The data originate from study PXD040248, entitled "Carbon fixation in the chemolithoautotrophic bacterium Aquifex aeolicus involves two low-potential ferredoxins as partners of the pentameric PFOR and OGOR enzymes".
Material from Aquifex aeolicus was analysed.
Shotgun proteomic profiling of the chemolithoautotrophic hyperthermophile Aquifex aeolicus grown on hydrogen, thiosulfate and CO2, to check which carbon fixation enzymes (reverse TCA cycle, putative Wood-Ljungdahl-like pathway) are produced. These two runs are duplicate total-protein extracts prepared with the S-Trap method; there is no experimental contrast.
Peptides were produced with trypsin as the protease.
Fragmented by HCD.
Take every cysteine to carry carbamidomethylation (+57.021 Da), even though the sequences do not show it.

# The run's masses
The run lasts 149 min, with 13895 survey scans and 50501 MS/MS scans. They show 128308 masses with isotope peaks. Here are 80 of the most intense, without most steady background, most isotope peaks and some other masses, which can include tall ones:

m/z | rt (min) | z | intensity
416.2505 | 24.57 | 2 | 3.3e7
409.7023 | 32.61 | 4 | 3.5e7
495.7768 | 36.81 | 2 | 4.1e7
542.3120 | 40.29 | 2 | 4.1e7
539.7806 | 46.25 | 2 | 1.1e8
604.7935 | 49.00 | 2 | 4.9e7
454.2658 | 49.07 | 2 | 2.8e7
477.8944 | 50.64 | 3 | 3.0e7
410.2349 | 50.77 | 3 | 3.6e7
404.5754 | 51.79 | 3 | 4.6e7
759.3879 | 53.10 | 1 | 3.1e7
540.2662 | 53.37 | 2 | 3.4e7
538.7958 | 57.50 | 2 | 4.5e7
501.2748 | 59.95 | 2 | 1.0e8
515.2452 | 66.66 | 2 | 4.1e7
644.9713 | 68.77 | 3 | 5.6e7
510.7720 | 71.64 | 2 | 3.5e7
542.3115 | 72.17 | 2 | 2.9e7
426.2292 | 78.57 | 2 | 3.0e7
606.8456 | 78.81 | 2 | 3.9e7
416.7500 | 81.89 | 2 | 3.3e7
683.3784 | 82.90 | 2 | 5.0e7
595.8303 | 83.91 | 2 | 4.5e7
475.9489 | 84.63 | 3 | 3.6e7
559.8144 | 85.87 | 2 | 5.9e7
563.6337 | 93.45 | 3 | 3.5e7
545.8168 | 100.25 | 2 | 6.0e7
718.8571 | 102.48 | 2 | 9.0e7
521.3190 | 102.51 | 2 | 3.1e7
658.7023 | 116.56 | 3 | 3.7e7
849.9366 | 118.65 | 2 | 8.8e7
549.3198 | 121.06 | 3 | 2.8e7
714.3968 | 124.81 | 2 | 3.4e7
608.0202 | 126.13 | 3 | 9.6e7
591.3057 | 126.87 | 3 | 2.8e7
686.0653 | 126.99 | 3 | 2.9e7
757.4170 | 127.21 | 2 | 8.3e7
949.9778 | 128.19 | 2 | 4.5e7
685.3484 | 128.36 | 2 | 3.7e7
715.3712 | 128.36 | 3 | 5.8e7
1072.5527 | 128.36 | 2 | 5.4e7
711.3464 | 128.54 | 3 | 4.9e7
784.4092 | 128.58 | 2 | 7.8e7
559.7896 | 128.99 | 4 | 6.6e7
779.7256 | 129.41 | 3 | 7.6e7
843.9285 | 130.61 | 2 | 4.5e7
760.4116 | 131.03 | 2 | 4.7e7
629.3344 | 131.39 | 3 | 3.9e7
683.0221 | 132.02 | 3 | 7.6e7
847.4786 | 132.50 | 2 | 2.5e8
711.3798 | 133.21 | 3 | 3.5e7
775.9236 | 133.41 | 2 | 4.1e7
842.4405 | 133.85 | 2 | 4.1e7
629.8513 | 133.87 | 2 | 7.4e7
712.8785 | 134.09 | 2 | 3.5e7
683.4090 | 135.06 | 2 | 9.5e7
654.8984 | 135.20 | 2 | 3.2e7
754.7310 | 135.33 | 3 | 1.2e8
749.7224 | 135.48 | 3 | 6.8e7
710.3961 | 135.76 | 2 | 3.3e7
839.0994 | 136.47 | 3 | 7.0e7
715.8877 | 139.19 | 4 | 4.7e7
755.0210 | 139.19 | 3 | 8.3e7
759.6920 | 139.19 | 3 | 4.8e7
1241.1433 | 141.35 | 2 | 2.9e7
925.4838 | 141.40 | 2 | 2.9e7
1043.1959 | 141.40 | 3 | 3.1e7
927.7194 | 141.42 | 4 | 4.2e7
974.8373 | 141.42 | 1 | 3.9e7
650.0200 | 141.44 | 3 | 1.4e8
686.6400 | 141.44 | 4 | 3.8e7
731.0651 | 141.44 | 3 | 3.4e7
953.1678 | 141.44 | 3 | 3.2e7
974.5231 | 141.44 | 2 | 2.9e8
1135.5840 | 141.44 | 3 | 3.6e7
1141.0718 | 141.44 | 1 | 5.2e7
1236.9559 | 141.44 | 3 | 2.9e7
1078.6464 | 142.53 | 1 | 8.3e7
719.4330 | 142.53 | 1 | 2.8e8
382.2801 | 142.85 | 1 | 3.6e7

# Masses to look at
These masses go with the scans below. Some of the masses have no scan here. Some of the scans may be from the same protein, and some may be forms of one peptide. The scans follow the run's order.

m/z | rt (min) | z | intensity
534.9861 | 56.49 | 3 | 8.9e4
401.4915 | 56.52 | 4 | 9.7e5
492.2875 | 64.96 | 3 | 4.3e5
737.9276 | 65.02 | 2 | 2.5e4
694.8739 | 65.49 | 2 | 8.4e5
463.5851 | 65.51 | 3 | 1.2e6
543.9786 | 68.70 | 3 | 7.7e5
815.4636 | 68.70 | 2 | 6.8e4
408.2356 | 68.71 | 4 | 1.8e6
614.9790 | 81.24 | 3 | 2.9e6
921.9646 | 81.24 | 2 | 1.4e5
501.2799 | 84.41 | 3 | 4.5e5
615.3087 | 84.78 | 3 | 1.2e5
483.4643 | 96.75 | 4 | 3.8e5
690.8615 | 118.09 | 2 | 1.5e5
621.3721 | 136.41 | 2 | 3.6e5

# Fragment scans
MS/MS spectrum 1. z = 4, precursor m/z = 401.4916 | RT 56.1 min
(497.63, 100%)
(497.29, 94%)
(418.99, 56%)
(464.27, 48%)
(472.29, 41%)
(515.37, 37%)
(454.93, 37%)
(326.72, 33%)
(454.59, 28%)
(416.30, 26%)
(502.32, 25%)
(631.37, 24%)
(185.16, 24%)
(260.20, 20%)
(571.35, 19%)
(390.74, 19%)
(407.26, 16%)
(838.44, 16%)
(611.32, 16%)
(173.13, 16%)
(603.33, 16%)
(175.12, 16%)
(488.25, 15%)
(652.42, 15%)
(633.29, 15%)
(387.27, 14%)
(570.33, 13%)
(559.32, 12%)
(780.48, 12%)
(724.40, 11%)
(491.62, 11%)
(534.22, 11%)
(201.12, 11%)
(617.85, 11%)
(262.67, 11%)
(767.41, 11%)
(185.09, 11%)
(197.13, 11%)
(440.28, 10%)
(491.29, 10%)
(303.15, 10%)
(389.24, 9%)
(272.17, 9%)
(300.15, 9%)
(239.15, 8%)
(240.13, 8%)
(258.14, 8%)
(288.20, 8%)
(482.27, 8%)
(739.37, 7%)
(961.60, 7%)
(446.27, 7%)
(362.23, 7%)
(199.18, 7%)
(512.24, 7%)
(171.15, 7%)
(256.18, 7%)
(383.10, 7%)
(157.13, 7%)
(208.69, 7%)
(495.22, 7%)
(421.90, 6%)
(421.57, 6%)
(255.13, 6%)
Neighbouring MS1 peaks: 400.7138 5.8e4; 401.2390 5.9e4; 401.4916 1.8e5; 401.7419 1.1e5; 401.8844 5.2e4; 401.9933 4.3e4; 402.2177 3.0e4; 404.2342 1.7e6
First choice: LVRPEEVGAHVLRK, probability 99%
From: Chaperone protein DnaK (dnaK, O67118)
Fragment annotation: 416.30 is y3, 515.37 is y4, 652.42 is y5, 326.72 is y5^2, 362.23 is y6^2, 780.48 is y7, 390.74 is y7^2, 440.28 is y8^2, 617.85 is y11^2, 464.27 is y12^3, 497.29 is y13^3, 724.40 is b6, 185.16 is a2, 482.27 is int. VRPE, 512.24 is int. RPEE, 497.63 is y13^3+i

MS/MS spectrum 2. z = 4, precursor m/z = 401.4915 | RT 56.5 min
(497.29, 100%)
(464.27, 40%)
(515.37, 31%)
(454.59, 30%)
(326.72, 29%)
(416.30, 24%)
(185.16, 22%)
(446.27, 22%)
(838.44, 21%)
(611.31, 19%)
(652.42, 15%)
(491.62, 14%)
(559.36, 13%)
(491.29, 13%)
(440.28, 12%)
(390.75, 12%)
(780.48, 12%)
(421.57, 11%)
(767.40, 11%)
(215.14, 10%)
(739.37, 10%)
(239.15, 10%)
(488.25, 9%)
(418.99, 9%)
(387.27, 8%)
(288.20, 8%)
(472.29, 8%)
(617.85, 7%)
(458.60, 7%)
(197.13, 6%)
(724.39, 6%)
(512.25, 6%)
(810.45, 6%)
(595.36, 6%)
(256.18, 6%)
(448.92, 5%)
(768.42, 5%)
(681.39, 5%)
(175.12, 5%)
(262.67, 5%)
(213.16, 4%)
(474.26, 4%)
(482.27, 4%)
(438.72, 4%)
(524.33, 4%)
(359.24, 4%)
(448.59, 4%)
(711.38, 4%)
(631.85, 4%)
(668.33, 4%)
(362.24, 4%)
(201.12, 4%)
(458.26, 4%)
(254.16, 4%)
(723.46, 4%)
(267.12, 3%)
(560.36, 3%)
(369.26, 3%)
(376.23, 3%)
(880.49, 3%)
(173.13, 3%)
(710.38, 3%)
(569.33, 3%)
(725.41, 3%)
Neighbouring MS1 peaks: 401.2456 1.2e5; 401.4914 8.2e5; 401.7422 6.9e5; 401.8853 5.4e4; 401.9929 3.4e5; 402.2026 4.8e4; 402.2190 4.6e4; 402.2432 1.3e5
The same precursor as scan 1 and at about the same time. Shared peaks include that scan's y5^2, y6^2, y7, y7^2, y8^2, y11^2, y12^3 and y13^3.
First choice: LVRPEEVGAHVLRK, probability 99%
From: Chaperone protein DnaK (dnaK, O67118)
Fragment annotation: 416.30 is y3, 515.37 is y4, 652.42 is y5, 326.72 is y5^2, 723.46 is y6, 362.24 is y6^2, 780.48 is y7, 390.75 is y7^2, 440.28 is y8^2, 569.33 is y10^2, 617.85 is y11^2, 464.27 is y12^3, 497.29 is y13^3, 213.16 is b2, 369.26 is b3, 595.36 is b5, 880.49 is b8, 185.16 is a2, 254.16 is int. RP, 256.18 is int. VR, 482.27 is int. VRPE, 512.25 is int. RPEE

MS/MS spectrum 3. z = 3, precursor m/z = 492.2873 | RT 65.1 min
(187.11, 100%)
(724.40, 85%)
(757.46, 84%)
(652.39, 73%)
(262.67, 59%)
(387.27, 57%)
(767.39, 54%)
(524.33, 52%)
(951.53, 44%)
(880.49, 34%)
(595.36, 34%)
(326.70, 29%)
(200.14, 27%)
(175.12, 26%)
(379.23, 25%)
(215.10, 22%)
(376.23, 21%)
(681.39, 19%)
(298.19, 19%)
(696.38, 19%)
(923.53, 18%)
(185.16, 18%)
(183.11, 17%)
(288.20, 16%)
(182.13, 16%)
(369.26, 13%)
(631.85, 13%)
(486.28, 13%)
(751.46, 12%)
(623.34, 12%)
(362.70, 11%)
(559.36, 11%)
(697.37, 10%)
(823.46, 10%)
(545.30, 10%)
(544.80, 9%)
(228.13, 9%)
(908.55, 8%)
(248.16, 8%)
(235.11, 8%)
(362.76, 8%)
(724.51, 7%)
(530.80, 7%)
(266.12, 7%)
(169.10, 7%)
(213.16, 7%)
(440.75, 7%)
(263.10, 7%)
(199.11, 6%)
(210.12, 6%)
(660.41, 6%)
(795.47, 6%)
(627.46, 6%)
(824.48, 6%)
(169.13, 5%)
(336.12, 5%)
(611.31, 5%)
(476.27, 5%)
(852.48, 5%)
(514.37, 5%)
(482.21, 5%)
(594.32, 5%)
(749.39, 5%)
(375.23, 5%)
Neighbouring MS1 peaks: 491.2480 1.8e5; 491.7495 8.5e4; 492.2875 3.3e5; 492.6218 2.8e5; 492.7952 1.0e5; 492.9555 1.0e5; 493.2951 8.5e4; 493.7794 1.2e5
Against scan 2, the neutral mass is about 128.10 Da lighter. Recurring here: scan 2's b2, b3, b5 and b8. Shifted by that mass, divided by the ion's charge: scan 2's y3 to 288.20 (y2 here), y4 to 387.27 (y3 here), y5 to 524.33 (y4 here), y5^2 to 262.67 (y4^2 here), y7 to 652.39 (y6 here).
First choice: LVRPEEVGAHVLR, probability 99%
From: Chaperone protein DnaK (dnaK, O67118)
Fragment annotation: 175.12 is y1, 288.20 is y2, 387.27 is y3, 524.33 is y4, 262.67 is y4^2, 652.39 is y6, 326.70 is y6^2, 751.46 is y7, 376.23 is y7^2, 631.85 is y11^2, 681.39 is y12^2, 213.16 is b2, 369.26 is b3, 595.36 is b5, 724.40 is b6, 362.70 is b6^2, 823.46 is b7, 880.49 is b8, 440.75 is b8^2, 951.53 is b9, 476.27 is b9^2, 544.80 is b10^2, 623.34 is y11-NH3^2, 185.16 is a2, 795.47 is a7, 923.53 is a9, 486.28 is precursor-H2O^3, 266.12 is int. GAH, 545.30 is b10^2+i
Another precursor seems to contribute: QVPTAILSR, 2+, precursor 492.80. Ions: 228.13 is b2, 375.23 is y3, 559.36 is y5, 660.41 is y6, 757.46 is y7

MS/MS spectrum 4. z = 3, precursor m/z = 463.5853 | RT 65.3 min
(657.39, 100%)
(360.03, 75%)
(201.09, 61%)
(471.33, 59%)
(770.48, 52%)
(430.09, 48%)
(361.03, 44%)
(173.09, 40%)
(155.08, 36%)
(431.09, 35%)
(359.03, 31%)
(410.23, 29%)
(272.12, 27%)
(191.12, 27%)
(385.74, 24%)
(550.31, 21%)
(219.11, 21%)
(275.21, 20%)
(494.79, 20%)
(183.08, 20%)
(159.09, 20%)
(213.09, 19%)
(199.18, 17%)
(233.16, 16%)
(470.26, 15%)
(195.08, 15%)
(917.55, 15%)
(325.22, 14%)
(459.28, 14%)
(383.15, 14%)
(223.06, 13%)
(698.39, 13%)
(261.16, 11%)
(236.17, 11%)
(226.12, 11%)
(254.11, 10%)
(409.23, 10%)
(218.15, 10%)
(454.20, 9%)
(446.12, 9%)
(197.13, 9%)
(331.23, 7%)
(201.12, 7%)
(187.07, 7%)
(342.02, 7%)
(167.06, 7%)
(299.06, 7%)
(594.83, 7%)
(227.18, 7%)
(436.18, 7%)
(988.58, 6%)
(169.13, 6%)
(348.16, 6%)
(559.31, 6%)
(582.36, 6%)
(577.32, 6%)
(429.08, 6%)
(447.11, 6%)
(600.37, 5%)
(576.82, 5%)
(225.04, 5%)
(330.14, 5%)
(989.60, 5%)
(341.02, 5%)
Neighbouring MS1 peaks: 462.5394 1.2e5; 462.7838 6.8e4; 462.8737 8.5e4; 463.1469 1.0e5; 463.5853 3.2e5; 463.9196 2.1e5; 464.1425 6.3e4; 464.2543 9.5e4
First choice: EAAEAFLGEPVKK, probability 99%
From: Chaperone protein DnaK (dnaK, O67118)
Fragment annotation: 275.21 is y2, 471.33 is y4, 236.17 is y4^2, 600.37 is y5, 657.39 is y6, 770.48 is y7, 385.74 is y7^2, 917.55 is y8, 459.28 is y8^2, 988.58 is y9, 494.79 is y9^2, 559.31 is y10^2, 594.83 is y11^2, 201.09 is b2, 272.12 is b3, 582.36 is y5-H2O, 550.31 is y10-H2O^2, 183.08 is b2-H2O, 254.11 is b3-H2O, 383.15 is b4-H2O, 454.20 is b5-H2O, 173.09 is a2, 169.13 is int. PV-CO, 187.07 is int. GE, 191.12 is int. AF-CO, 197.13 is int. PV, 219.11 is int. AF, 233.16 is int. FL-CO, 261.16 is int. FL, 325.22 is int. PVK, 330.14 is int. EAF-H2O, 348.16 is int. EAF

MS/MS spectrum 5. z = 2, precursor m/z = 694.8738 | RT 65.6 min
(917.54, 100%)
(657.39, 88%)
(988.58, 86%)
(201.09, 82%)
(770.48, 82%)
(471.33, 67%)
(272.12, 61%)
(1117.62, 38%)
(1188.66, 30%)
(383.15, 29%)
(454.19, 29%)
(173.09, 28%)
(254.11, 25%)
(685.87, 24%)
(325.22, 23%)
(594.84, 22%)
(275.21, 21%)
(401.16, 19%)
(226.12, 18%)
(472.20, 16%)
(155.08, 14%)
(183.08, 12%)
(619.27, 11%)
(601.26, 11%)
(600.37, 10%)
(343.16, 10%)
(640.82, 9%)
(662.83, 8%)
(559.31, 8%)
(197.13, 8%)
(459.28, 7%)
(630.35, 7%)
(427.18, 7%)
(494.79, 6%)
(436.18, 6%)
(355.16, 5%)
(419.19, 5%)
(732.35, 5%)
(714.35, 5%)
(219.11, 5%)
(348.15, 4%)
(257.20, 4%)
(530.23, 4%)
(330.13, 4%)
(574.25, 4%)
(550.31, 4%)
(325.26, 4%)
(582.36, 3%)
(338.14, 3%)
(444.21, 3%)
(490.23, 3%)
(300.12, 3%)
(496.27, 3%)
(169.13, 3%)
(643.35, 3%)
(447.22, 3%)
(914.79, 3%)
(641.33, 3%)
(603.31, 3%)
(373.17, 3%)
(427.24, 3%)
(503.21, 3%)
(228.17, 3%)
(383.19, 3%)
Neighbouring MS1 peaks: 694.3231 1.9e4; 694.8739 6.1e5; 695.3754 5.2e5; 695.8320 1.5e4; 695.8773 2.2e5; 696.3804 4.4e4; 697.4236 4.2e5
The same neutral mass as scan 4, in a different charge state and at about the same time. Shared peaks include scan 4's y6, y7, y8, y8^2, y9, y9^2, y10^2 and y11^2.
First choice: EAAEAFLGEPVKK, probability 99%
From: Chaperone protein DnaK (dnaK, O67118)
Fragment annotation: 275.21 is y2, 471.33 is y4, 600.37 is y5, 657.39 is y6, 770.48 is y7, 917.54 is y8, 459.28 is y8^2, 988.58 is y9, 494.79 is y9^2, 1117.62 is y10, 559.31 is y10^2, 1188.66 is y11, 594.84 is y11^2, 630.35 is y12^2, 201.09 is b2, 272.12 is b3, 401.16 is b4, 472.20 is b5, 619.27 is b6, 732.35 is b7, 257.20 is y2-H2O, 582.36 is y5-H2O, 550.31 is y10-H2O^2, 183.08 is b2-H2O, 254.11 is b3-H2O, 383.15 is b4-H2O, 454.19 is b5-H2O, 601.26 is b6-H2O, 173.09 is a2, 373.17 is a4, 444.21 is a5, 685.87 is precursor-H2O^2, 169.13 is int. PV-CO, 197.13 is int. PV, 219.11 is int. AF, 228.17 is int. VK, 325.22 is int. PVK, 343.16 is int. AAEA, 348.15 is int. EAF, 383.19 is int. GEPV, 419.19 is int. AEAF, 447.22 is int. FLGE

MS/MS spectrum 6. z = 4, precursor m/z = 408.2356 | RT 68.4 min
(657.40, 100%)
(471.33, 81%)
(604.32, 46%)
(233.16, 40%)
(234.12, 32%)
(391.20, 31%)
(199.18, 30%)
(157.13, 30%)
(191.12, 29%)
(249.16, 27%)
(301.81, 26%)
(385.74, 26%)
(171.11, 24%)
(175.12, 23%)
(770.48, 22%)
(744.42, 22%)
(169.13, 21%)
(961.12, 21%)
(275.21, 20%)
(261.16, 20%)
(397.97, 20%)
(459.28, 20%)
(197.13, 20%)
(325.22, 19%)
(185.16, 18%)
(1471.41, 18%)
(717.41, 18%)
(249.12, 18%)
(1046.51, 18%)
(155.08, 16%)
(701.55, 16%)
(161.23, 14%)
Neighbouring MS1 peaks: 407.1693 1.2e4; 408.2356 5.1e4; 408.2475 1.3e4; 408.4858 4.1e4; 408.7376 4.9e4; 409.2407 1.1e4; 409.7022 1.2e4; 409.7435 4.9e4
Relative to scan 4, the neutral mass is about 241.18 Da heavier. The peaks in common include that scan's y2, y4, y6, y7, y7^2 and y8^2.
First choice: LKEAAEAFLGEPVKK, probability 90%
From: Chaperone protein DnaK (dnaK, O67118)
Fragment annotation: 275.21 is y2, 471.33 is y4, 657.40 is y6, 770.48 is y7, 385.74 is y7^2, 459.28 is y8^2, 325.22 is int. PVK

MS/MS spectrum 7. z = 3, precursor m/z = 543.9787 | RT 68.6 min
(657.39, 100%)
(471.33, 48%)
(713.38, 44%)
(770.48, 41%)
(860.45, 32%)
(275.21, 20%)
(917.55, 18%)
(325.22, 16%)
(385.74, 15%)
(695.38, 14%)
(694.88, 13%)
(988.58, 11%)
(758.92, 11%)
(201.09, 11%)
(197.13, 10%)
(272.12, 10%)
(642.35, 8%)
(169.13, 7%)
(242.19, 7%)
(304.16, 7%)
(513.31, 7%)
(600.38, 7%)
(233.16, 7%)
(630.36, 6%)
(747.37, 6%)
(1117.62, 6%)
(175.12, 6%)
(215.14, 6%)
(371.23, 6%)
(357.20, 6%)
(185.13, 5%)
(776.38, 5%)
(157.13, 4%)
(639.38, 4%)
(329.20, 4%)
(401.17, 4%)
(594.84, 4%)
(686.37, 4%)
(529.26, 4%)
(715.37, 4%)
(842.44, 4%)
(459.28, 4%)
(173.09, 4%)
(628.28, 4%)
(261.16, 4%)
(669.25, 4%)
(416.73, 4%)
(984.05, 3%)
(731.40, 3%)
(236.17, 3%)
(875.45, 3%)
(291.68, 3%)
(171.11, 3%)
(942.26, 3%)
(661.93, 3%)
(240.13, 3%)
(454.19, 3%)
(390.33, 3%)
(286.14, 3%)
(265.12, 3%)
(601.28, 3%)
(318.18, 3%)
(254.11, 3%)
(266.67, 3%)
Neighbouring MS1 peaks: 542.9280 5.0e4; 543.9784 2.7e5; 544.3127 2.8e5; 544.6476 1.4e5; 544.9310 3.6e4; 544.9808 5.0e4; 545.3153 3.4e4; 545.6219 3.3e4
The same neutral mass as scan 6, in a different charge state and at about the same time. Shared peaks include that scan's y2, y4, y6, y7, y7^2 and y8^2.
First choice: LKEAAEAFLGEPVKK, probability 99%
From: Chaperone protein DnaK (dnaK, O67118)
Fragment annotation: 275.21 is y2, 471.33 is y4, 236.17 is y4^2, 600.38 is y5, 657.39 is y6, 329.20 is y6^2, 770.48 is y7, 385.74 is y7^2, 917.55 is y8, 459.28 is y8^2, 988.58 is y9, 1117.62 is y10, 594.84 is y11^2, 630.36 is y12^2, 694.88 is y13^2, 758.92 is y14^2, 242.19 is b2, 371.23 is b3, 513.31 is b5, 642.35 is b6, 713.38 is b7, 357.20 is b7^2, 860.45 is b8, 291.68 is y5-H2O^2, 639.38 is y6-H2O, 686.37 is y13-NH3^2, 695.38 is b7-H2O, 842.44 is b8-H2O, 169.13 is int. PV-CO, 171.11 is int. LG, 173.09 is int. EA-CO, 197.13 is int. PV, 201.09 is int. EA, 233.16 is int. FL-CO, 254.11 is int. EAA-H2O, 261.16 is int. FL, 272.12 is int. EAA, 318.18 is int. FLG, 325.22 is int. PVK, 401.17 is int. EAAE

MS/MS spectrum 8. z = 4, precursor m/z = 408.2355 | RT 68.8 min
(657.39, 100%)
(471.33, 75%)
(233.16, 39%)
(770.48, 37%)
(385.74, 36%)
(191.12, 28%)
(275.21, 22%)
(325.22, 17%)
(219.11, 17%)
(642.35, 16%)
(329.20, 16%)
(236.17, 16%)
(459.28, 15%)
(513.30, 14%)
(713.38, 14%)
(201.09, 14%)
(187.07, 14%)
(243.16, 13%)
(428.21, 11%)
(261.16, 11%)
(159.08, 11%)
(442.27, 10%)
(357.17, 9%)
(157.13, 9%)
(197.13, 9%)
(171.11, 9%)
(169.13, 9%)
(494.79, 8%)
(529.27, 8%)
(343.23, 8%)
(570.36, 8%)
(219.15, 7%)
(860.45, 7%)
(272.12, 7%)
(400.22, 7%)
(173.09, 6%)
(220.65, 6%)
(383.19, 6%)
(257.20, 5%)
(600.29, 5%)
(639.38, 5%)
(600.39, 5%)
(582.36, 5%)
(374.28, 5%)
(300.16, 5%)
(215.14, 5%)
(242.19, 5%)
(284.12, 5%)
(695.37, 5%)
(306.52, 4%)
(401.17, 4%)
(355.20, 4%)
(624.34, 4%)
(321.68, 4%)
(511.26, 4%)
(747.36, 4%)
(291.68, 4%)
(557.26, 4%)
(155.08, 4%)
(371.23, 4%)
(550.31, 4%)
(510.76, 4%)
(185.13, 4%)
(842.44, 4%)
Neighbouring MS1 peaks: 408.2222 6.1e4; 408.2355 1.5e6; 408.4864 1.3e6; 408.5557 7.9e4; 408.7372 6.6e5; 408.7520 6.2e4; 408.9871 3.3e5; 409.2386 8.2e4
Same precursor as scan 6 and at about the same time. Recurring here: that scan's y2, y4, y6, y7, y7^2 and y8^2.
First choice: LKEAAEAFLGEPVKK, probability 99%
From: Chaperone protein DnaK (dnaK, O67118)
Fragment annotation: 275.21 is y2, 374.28 is y3, 471.33 is y4, 236.17 is y4^2, 657.39 is y6, 329.20 is y6^2, 770.48 is y7, 385.74 is y7^2, 459.28 is y8^2, 306.52 is y8^3, 494.79 is y9^2, 242.19 is b2, 371.23 is b3, 442.27 is b4, 513.30 is b5, 642.35 is b6, 321.68 is b6^2, 713.38 is b7, 860.45 is b8, 257.20 is y2-H2O, 582.36 is y5-H2O, 291.68 is y5-H2O^2, 639.38 is y6-H2O, 550.31 is y10-H2O^2, 624.34 is b6-H2O, 695.37 is b7-H2O, 842.44 is b8-H2O, 343.23 is a3, 159.08 is int. GE-CO, 169.13 is int. PV-CO, 171.11 is int. LG, 173.09 is int. EA-CO, 187.07 is int. GE, 191.12 is int. AF-CO, 197.13 is int. PV, 201.09 is int. EA, 219.11 is int. AF, 233.16 is int. FL-CO, 261.16 is int. FL, 272.12 is int. EAA, 284.12 is int. GEP, 300.16 is int. LGE, 325.22 is int. PVK, 383.19 is int. GEPV, 400.22 is int. KEAA, 401.17 is int. EAAE

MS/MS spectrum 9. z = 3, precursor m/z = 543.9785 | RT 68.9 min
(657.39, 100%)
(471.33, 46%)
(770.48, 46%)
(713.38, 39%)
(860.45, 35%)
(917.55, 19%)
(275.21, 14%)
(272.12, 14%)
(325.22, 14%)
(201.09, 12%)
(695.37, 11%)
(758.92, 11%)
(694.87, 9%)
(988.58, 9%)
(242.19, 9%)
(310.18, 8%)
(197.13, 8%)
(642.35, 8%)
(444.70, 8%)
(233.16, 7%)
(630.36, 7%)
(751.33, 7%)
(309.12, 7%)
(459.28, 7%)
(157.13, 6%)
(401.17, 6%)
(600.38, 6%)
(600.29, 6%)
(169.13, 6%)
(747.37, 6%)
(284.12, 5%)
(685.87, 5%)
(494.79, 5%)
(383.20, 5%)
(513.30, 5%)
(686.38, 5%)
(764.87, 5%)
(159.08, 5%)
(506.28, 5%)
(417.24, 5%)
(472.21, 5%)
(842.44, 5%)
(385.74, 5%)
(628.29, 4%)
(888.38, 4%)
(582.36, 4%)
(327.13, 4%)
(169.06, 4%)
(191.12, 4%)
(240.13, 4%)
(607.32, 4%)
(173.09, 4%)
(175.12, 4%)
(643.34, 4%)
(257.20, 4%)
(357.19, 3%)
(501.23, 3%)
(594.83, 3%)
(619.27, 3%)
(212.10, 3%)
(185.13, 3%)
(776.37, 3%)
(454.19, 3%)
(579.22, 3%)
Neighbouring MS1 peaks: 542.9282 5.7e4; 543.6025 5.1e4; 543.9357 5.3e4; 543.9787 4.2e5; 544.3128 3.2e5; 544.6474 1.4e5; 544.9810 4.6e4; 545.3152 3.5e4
Same neutral mass as scan 6, in a different charge state and at about the same time. Recurring here: scan 6's y2, y4, y6, y7, y7^2 and y8^2.
First choice: LKEAAEAFLGEPVKK, probability 99%
From: Chaperone protein DnaK (dnaK, O67118)
Fragment annotation: 275.21 is y2, 471.33 is y4, 600.38 is y5, 657.39 is y6, 770.48 is y7, 385.74 is y7^2, 917.55 is y8, 459.28 is y8^2, 988.58 is y9, 494.79 is y9^2, 594.83 is y11^2, 630.36 is y12^2, 694.87 is y13^2, 758.92 is y14^2, 506.28 is y14^3, 242.19 is b2, 513.30 is b5, 642.35 is b6, 713.38 is b7, 357.19 is b7^2, 860.45 is b8, 257.20 is y2-H2O, 582.36 is y5-H2O, 685.87 is y13-H2O^2, 695.37 is b7-H2O, 842.44 is b8-H2O, 169.13 is int. PV-CO, 173.09 is int. EA-CO, 197.13 is int. PV, 201.09 is int. EA, 272.12 is int. EAA, 284.12 is int. GEP, 325.22 is int. PVK, 383.20 is int. GEPV, 401.17 is int. EAAE

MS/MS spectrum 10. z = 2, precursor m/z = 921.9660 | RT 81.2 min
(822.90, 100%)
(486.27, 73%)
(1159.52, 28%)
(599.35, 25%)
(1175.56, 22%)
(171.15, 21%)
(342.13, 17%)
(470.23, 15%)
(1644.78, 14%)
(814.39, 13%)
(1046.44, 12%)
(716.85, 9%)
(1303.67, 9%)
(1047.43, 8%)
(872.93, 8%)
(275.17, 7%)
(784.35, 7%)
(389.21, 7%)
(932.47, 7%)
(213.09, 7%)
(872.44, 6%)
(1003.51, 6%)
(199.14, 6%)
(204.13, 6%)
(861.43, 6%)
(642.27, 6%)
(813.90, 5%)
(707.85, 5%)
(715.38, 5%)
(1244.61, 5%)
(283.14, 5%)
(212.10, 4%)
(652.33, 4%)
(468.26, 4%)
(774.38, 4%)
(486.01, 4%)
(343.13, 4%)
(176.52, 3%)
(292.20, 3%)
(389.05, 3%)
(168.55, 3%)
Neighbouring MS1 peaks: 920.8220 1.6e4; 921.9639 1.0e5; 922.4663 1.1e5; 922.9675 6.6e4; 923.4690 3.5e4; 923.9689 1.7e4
First choice: VVPDEKGDAAFDIPNAGK, probability 99%
From: Chaperone protein DnaK (dnaK, O67118)
Fragment annotation: 204.13 is y2, 275.17 is y3, 389.21 is y4, 486.27 is y5, 599.35 is y6, 861.43 is y8, 932.47 is y9, 1003.51 is y10, 1175.56 is y12, 1303.67 is y13, 652.33 is y13^2, 716.85 is y14^2, 774.38 is y15^2, 1644.78 is y16, 822.90 is y16^2, 872.44 is y17^2, 199.14 is b2, 707.85 is y14-H2O^2, 813.90 is y16-H2O^2, 814.39 is y16-NH3^2, 171.15 is a2, 212.10 is int. PN, 213.09 is int. PD, 283.14 is int. PNA, 342.13 is int. PDE, 470.23 is int. PDEK, 642.27 is int. PDEKGD, 872.93 is y17^2+i

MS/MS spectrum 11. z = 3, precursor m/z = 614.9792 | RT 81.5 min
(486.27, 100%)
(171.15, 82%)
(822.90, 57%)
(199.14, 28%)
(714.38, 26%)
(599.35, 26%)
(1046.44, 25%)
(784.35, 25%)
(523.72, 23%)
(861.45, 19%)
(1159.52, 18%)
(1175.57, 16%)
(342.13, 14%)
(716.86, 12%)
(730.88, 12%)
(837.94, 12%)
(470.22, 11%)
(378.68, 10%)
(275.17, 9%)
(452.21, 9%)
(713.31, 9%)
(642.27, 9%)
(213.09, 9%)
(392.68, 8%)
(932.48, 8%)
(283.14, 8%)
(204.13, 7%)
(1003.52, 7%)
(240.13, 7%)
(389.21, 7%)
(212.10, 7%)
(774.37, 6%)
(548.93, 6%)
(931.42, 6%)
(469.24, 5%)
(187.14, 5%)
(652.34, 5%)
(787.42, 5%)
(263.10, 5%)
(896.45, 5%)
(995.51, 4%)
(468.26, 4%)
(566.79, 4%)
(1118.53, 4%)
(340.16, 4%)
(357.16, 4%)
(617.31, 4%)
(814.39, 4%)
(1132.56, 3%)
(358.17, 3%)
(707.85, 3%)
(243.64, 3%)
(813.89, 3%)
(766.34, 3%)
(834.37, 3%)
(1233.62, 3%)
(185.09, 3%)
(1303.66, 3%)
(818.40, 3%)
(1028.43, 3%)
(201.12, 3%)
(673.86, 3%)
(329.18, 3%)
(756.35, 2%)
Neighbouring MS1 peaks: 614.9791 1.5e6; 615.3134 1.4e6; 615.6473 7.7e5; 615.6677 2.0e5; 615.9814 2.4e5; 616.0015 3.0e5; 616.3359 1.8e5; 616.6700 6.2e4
Same neutral mass as scan 10, in a different charge state and at about the same time. The peaks in common include scan 10's y9, y10, y12, y13, y13^2, y14^2, y15^2 and y16^2.
First choice: VVPDEKGDAAFDIPNAGK, probability 99%
From: Chaperone protein DnaK (dnaK, O67118)
Fragment annotation: 204.13 is y2, 275.17 is y3, 389.21 is y4, 486.27 is y5, 243.64 is y5^2, 599.35 is y6, 714.38 is y7, 861.45 is y8, 932.48 is y9, 1003.52 is y10, 1175.57 is y12, 1303.66 is y13, 652.34 is y13^2, 716.86 is y14^2, 774.37 is y15^2, 822.90 is y16^2, 548.93 is y16^3, 199.14 is b2, 469.24 is y5-NH3, 707.85 is y14-H2O^2, 813.89 is y16-H2O^2, 814.39 is y16-NH3^2, 171.15 is a2, 185.09 is int. PD-CO, 212.10 is int. PN, 213.09 is int. PD, 263.10 is int. FD, 283.14 is int. PNA, 340.16 is int. PNAG, 342.13 is int. PDE, 470.22 is int. PDEK, 642.27 is int. PDEKGD

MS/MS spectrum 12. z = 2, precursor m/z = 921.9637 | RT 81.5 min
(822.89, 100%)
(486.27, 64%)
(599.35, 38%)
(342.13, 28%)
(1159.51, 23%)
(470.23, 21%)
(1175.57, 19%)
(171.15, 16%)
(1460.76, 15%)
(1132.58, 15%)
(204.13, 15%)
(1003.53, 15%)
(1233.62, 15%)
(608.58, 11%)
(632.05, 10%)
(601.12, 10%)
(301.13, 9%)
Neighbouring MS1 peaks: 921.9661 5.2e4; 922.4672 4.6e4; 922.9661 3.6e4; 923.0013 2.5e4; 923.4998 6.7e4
The same neutral mass as scan 11, in a different charge state and at about the same time. The peaks in common include that scan's y2, y5, y6, y10, y12 and y16^2.
First choice: VVPDEKGDAAFDIPNAGK, probability 90%
From: Chaperone protein DnaK (dnaK, O67118)
Fragment annotation: 204.13 is y2, 486.27 is y5, 599.35 is y6, 1003.53 is y10, 1175.57 is y12, 822.89 is y16^2, 171.15 is a2, 342.13 is int. PDE, 470.23 is int. PDEK

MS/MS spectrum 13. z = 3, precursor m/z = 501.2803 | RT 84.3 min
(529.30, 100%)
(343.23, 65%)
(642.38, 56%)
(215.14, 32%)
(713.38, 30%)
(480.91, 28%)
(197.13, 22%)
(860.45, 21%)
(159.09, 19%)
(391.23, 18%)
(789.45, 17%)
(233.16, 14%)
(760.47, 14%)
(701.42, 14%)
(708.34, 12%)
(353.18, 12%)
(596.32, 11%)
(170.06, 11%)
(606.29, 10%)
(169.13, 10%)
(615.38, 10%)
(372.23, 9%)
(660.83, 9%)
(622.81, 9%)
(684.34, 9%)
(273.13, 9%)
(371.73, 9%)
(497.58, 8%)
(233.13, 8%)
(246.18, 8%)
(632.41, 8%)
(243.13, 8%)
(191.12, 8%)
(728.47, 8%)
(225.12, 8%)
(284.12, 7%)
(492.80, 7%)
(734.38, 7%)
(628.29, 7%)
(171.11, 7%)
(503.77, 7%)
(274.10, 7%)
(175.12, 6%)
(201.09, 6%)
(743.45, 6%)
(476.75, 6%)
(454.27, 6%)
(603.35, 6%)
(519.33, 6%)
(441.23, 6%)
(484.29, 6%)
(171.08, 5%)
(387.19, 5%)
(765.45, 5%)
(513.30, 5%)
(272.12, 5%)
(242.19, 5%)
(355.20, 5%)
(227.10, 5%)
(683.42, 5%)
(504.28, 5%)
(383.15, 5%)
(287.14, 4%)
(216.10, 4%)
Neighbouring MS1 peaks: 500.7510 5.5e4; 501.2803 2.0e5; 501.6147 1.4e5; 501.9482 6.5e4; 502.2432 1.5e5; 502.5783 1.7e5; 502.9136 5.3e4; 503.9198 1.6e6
Compared with scan 8, this peptide measures about 128.09 Da lighter. The peaks in common include scan 8's b2, b5, b7 and b8. Moved by the same mass: scan 8's y3 to 246.18 (y2 here), y4 to 343.23 (y3 here), y6 to 529.30 (y5 here), y7 to 642.38 (y6 here).
First choice: LKEAAEAFLGEPVK, probability 99%
From: Chaperone protein DnaK (dnaK, O67118)
Fragment annotation: 246.18 is y2, 343.23 is y3, 529.30 is y5, 642.38 is y6, 789.45 is y7, 242.19 is b2, 513.30 is b5, 713.38 is b7, 860.45 is b8, 454.27 is y4-H2O, 272.12 is int. EAA, 284.12 is int. GEP

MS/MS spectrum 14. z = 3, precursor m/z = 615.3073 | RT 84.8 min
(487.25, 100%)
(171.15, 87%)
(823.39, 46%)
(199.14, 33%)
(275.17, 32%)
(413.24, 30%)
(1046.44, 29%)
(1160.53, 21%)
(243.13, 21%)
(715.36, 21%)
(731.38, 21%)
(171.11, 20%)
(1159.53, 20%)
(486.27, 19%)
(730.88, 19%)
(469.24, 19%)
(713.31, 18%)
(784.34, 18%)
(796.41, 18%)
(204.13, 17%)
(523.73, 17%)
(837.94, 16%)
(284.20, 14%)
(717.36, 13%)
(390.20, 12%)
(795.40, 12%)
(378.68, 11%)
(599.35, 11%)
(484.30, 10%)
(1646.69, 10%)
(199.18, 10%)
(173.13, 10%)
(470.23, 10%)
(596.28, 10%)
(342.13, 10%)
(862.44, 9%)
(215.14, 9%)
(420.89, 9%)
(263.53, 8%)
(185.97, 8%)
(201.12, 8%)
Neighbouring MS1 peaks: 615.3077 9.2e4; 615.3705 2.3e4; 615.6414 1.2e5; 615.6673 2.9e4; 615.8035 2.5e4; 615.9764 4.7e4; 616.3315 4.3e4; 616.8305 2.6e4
Compared with scan 10, this peptide measures about 0.98 Da heavier. The peaks in common include that scan's b2, y2 and y3. Shifted by that mass, divided by the ion's charge: scan 10's y4 to 390.20, y5 to 487.25, y14^2 to 717.36, y16^2 to 823.39.
First choice: VVPDEKGDAAFDIPN[Deamidated]AGK, probability 90%
From: Chaperone protein DnaK (dnaK, O67118)
Fragment annotation: 204.13 is y2, 275.17 is y3, 390.20 is y4, 487.25 is y5, 715.36 is y7, 862.44 is y8, 717.36 is y14^2, 823.39 is y16^2, 199.14 is b2, 470.23 is y5-NH3, 1159.53 is y12-NH3, 171.15 is a2, 342.13 is int. PDE, 1160.53 is y12-NH3+i

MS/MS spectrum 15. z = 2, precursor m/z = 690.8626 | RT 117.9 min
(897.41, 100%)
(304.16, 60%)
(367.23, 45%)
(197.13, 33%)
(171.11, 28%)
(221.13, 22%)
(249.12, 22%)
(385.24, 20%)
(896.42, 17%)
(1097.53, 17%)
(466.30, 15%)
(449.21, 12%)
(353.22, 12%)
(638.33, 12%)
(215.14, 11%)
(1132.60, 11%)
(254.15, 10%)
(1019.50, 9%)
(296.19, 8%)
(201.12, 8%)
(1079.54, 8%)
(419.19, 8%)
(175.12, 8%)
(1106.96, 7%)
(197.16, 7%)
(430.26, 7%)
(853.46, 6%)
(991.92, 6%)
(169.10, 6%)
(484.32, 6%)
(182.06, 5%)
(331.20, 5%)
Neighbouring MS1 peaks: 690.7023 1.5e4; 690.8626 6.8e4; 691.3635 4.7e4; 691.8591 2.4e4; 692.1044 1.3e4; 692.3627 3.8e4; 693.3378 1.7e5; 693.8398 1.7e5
First choice: AVITVPAYFN[Deamidated]ER, probability 99%
From: Chaperone protein DnaK (dnaK, O67118)
Fragment annotation: 175.12 is y1, 304.16 is y2, 419.19 is y3, 897.41 is y7, 449.21 is y7^2, 1097.53 is y9, 171.11 is b2, 385.24 is b4, 367.23 is b4-H2O, 466.30 is b5-H2O, 169.10 is int. PA, 197.13 is int. VP, 201.12 is int. TV, 215.14 is int. IT

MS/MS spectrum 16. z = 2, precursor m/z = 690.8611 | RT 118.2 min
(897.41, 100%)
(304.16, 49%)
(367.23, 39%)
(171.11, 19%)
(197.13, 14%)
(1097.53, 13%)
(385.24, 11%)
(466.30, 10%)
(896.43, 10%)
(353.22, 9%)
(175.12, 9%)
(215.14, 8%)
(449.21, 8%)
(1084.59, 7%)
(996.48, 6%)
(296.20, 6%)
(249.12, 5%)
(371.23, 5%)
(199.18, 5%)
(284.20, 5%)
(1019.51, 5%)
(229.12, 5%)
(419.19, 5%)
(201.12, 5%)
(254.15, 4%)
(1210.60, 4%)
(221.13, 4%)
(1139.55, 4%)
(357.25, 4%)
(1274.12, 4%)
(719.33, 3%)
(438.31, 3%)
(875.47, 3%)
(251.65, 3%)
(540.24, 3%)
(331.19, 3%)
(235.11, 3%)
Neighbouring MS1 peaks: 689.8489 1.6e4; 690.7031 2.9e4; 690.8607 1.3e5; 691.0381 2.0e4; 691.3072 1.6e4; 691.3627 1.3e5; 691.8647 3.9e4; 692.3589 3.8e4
The same precursor as scan 15 and at about the same time. Recurring here: scan 15's b2, b4, y1, y2, y3, y7, y7^2 and y9.
First choice: AVITVPAYFN[Deamidated]ER, probability 99%
From: Chaperone protein DnaK (dnaK, O67118)
Fragment annotation: 175.12 is y1, 304.16 is y2, 419.19 is y3, 897.41 is y7, 449.21 is y7^2, 996.48 is y8, 1097.53 is y9, 1210.60 is y10, 171.11 is b2, 284.20 is b3, 385.24 is b4, 367.23 is b4-H2O, 466.30 is b5-H2O, 357.25 is a4, 197.13 is int. VP, 201.12 is int. TV, 215.14 is int. IT, 235.11 is int. AY

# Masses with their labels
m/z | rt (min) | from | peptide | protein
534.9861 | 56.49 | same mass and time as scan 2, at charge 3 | LVRPEEVGAHVLRK | dnaK
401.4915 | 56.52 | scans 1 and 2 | LVRPEEVGAHVLRK | dnaK
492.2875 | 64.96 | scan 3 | LVRPEEVGAHVLR | dnaK
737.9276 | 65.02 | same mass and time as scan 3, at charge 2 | LVRPEEVGAHVLR | dnaK
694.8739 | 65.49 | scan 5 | EAAEAFLGEPVKK | dnaK
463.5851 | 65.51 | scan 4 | EAAEAFLGEPVKK | dnaK
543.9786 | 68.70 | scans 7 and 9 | LKEAAEAFLGEPVKK | dnaK
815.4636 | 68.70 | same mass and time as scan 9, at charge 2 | LKEAAEAFLGEPVKK | dnaK
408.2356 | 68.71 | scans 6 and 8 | LKEAAEAFLGEPVKK | dnaK
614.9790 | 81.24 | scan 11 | VVPDEKGDAAFDIPNAGK | dnaK
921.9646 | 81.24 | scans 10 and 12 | VVPDEKGDAAFDIPNAGK | dnaK
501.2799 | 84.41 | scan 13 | LKEAAEAFLGEPVK | dnaK
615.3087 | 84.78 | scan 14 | VVPDEKGDAAFDIPN[Deamidated]AGK | dnaK
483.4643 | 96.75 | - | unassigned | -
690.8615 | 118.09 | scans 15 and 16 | AVITVPAYFN[Deamidated]ER | dnaK
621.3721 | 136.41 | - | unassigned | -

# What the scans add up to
- Scans 1, 2, 3, 4, 5, 6, 7, 8, 9, 10, 11, 12, 13, 14, 15 and 16: 7 peptides of Chaperone protein DnaK (dnaK, O67118). These scans cover residues 95-153 of its 632 residues.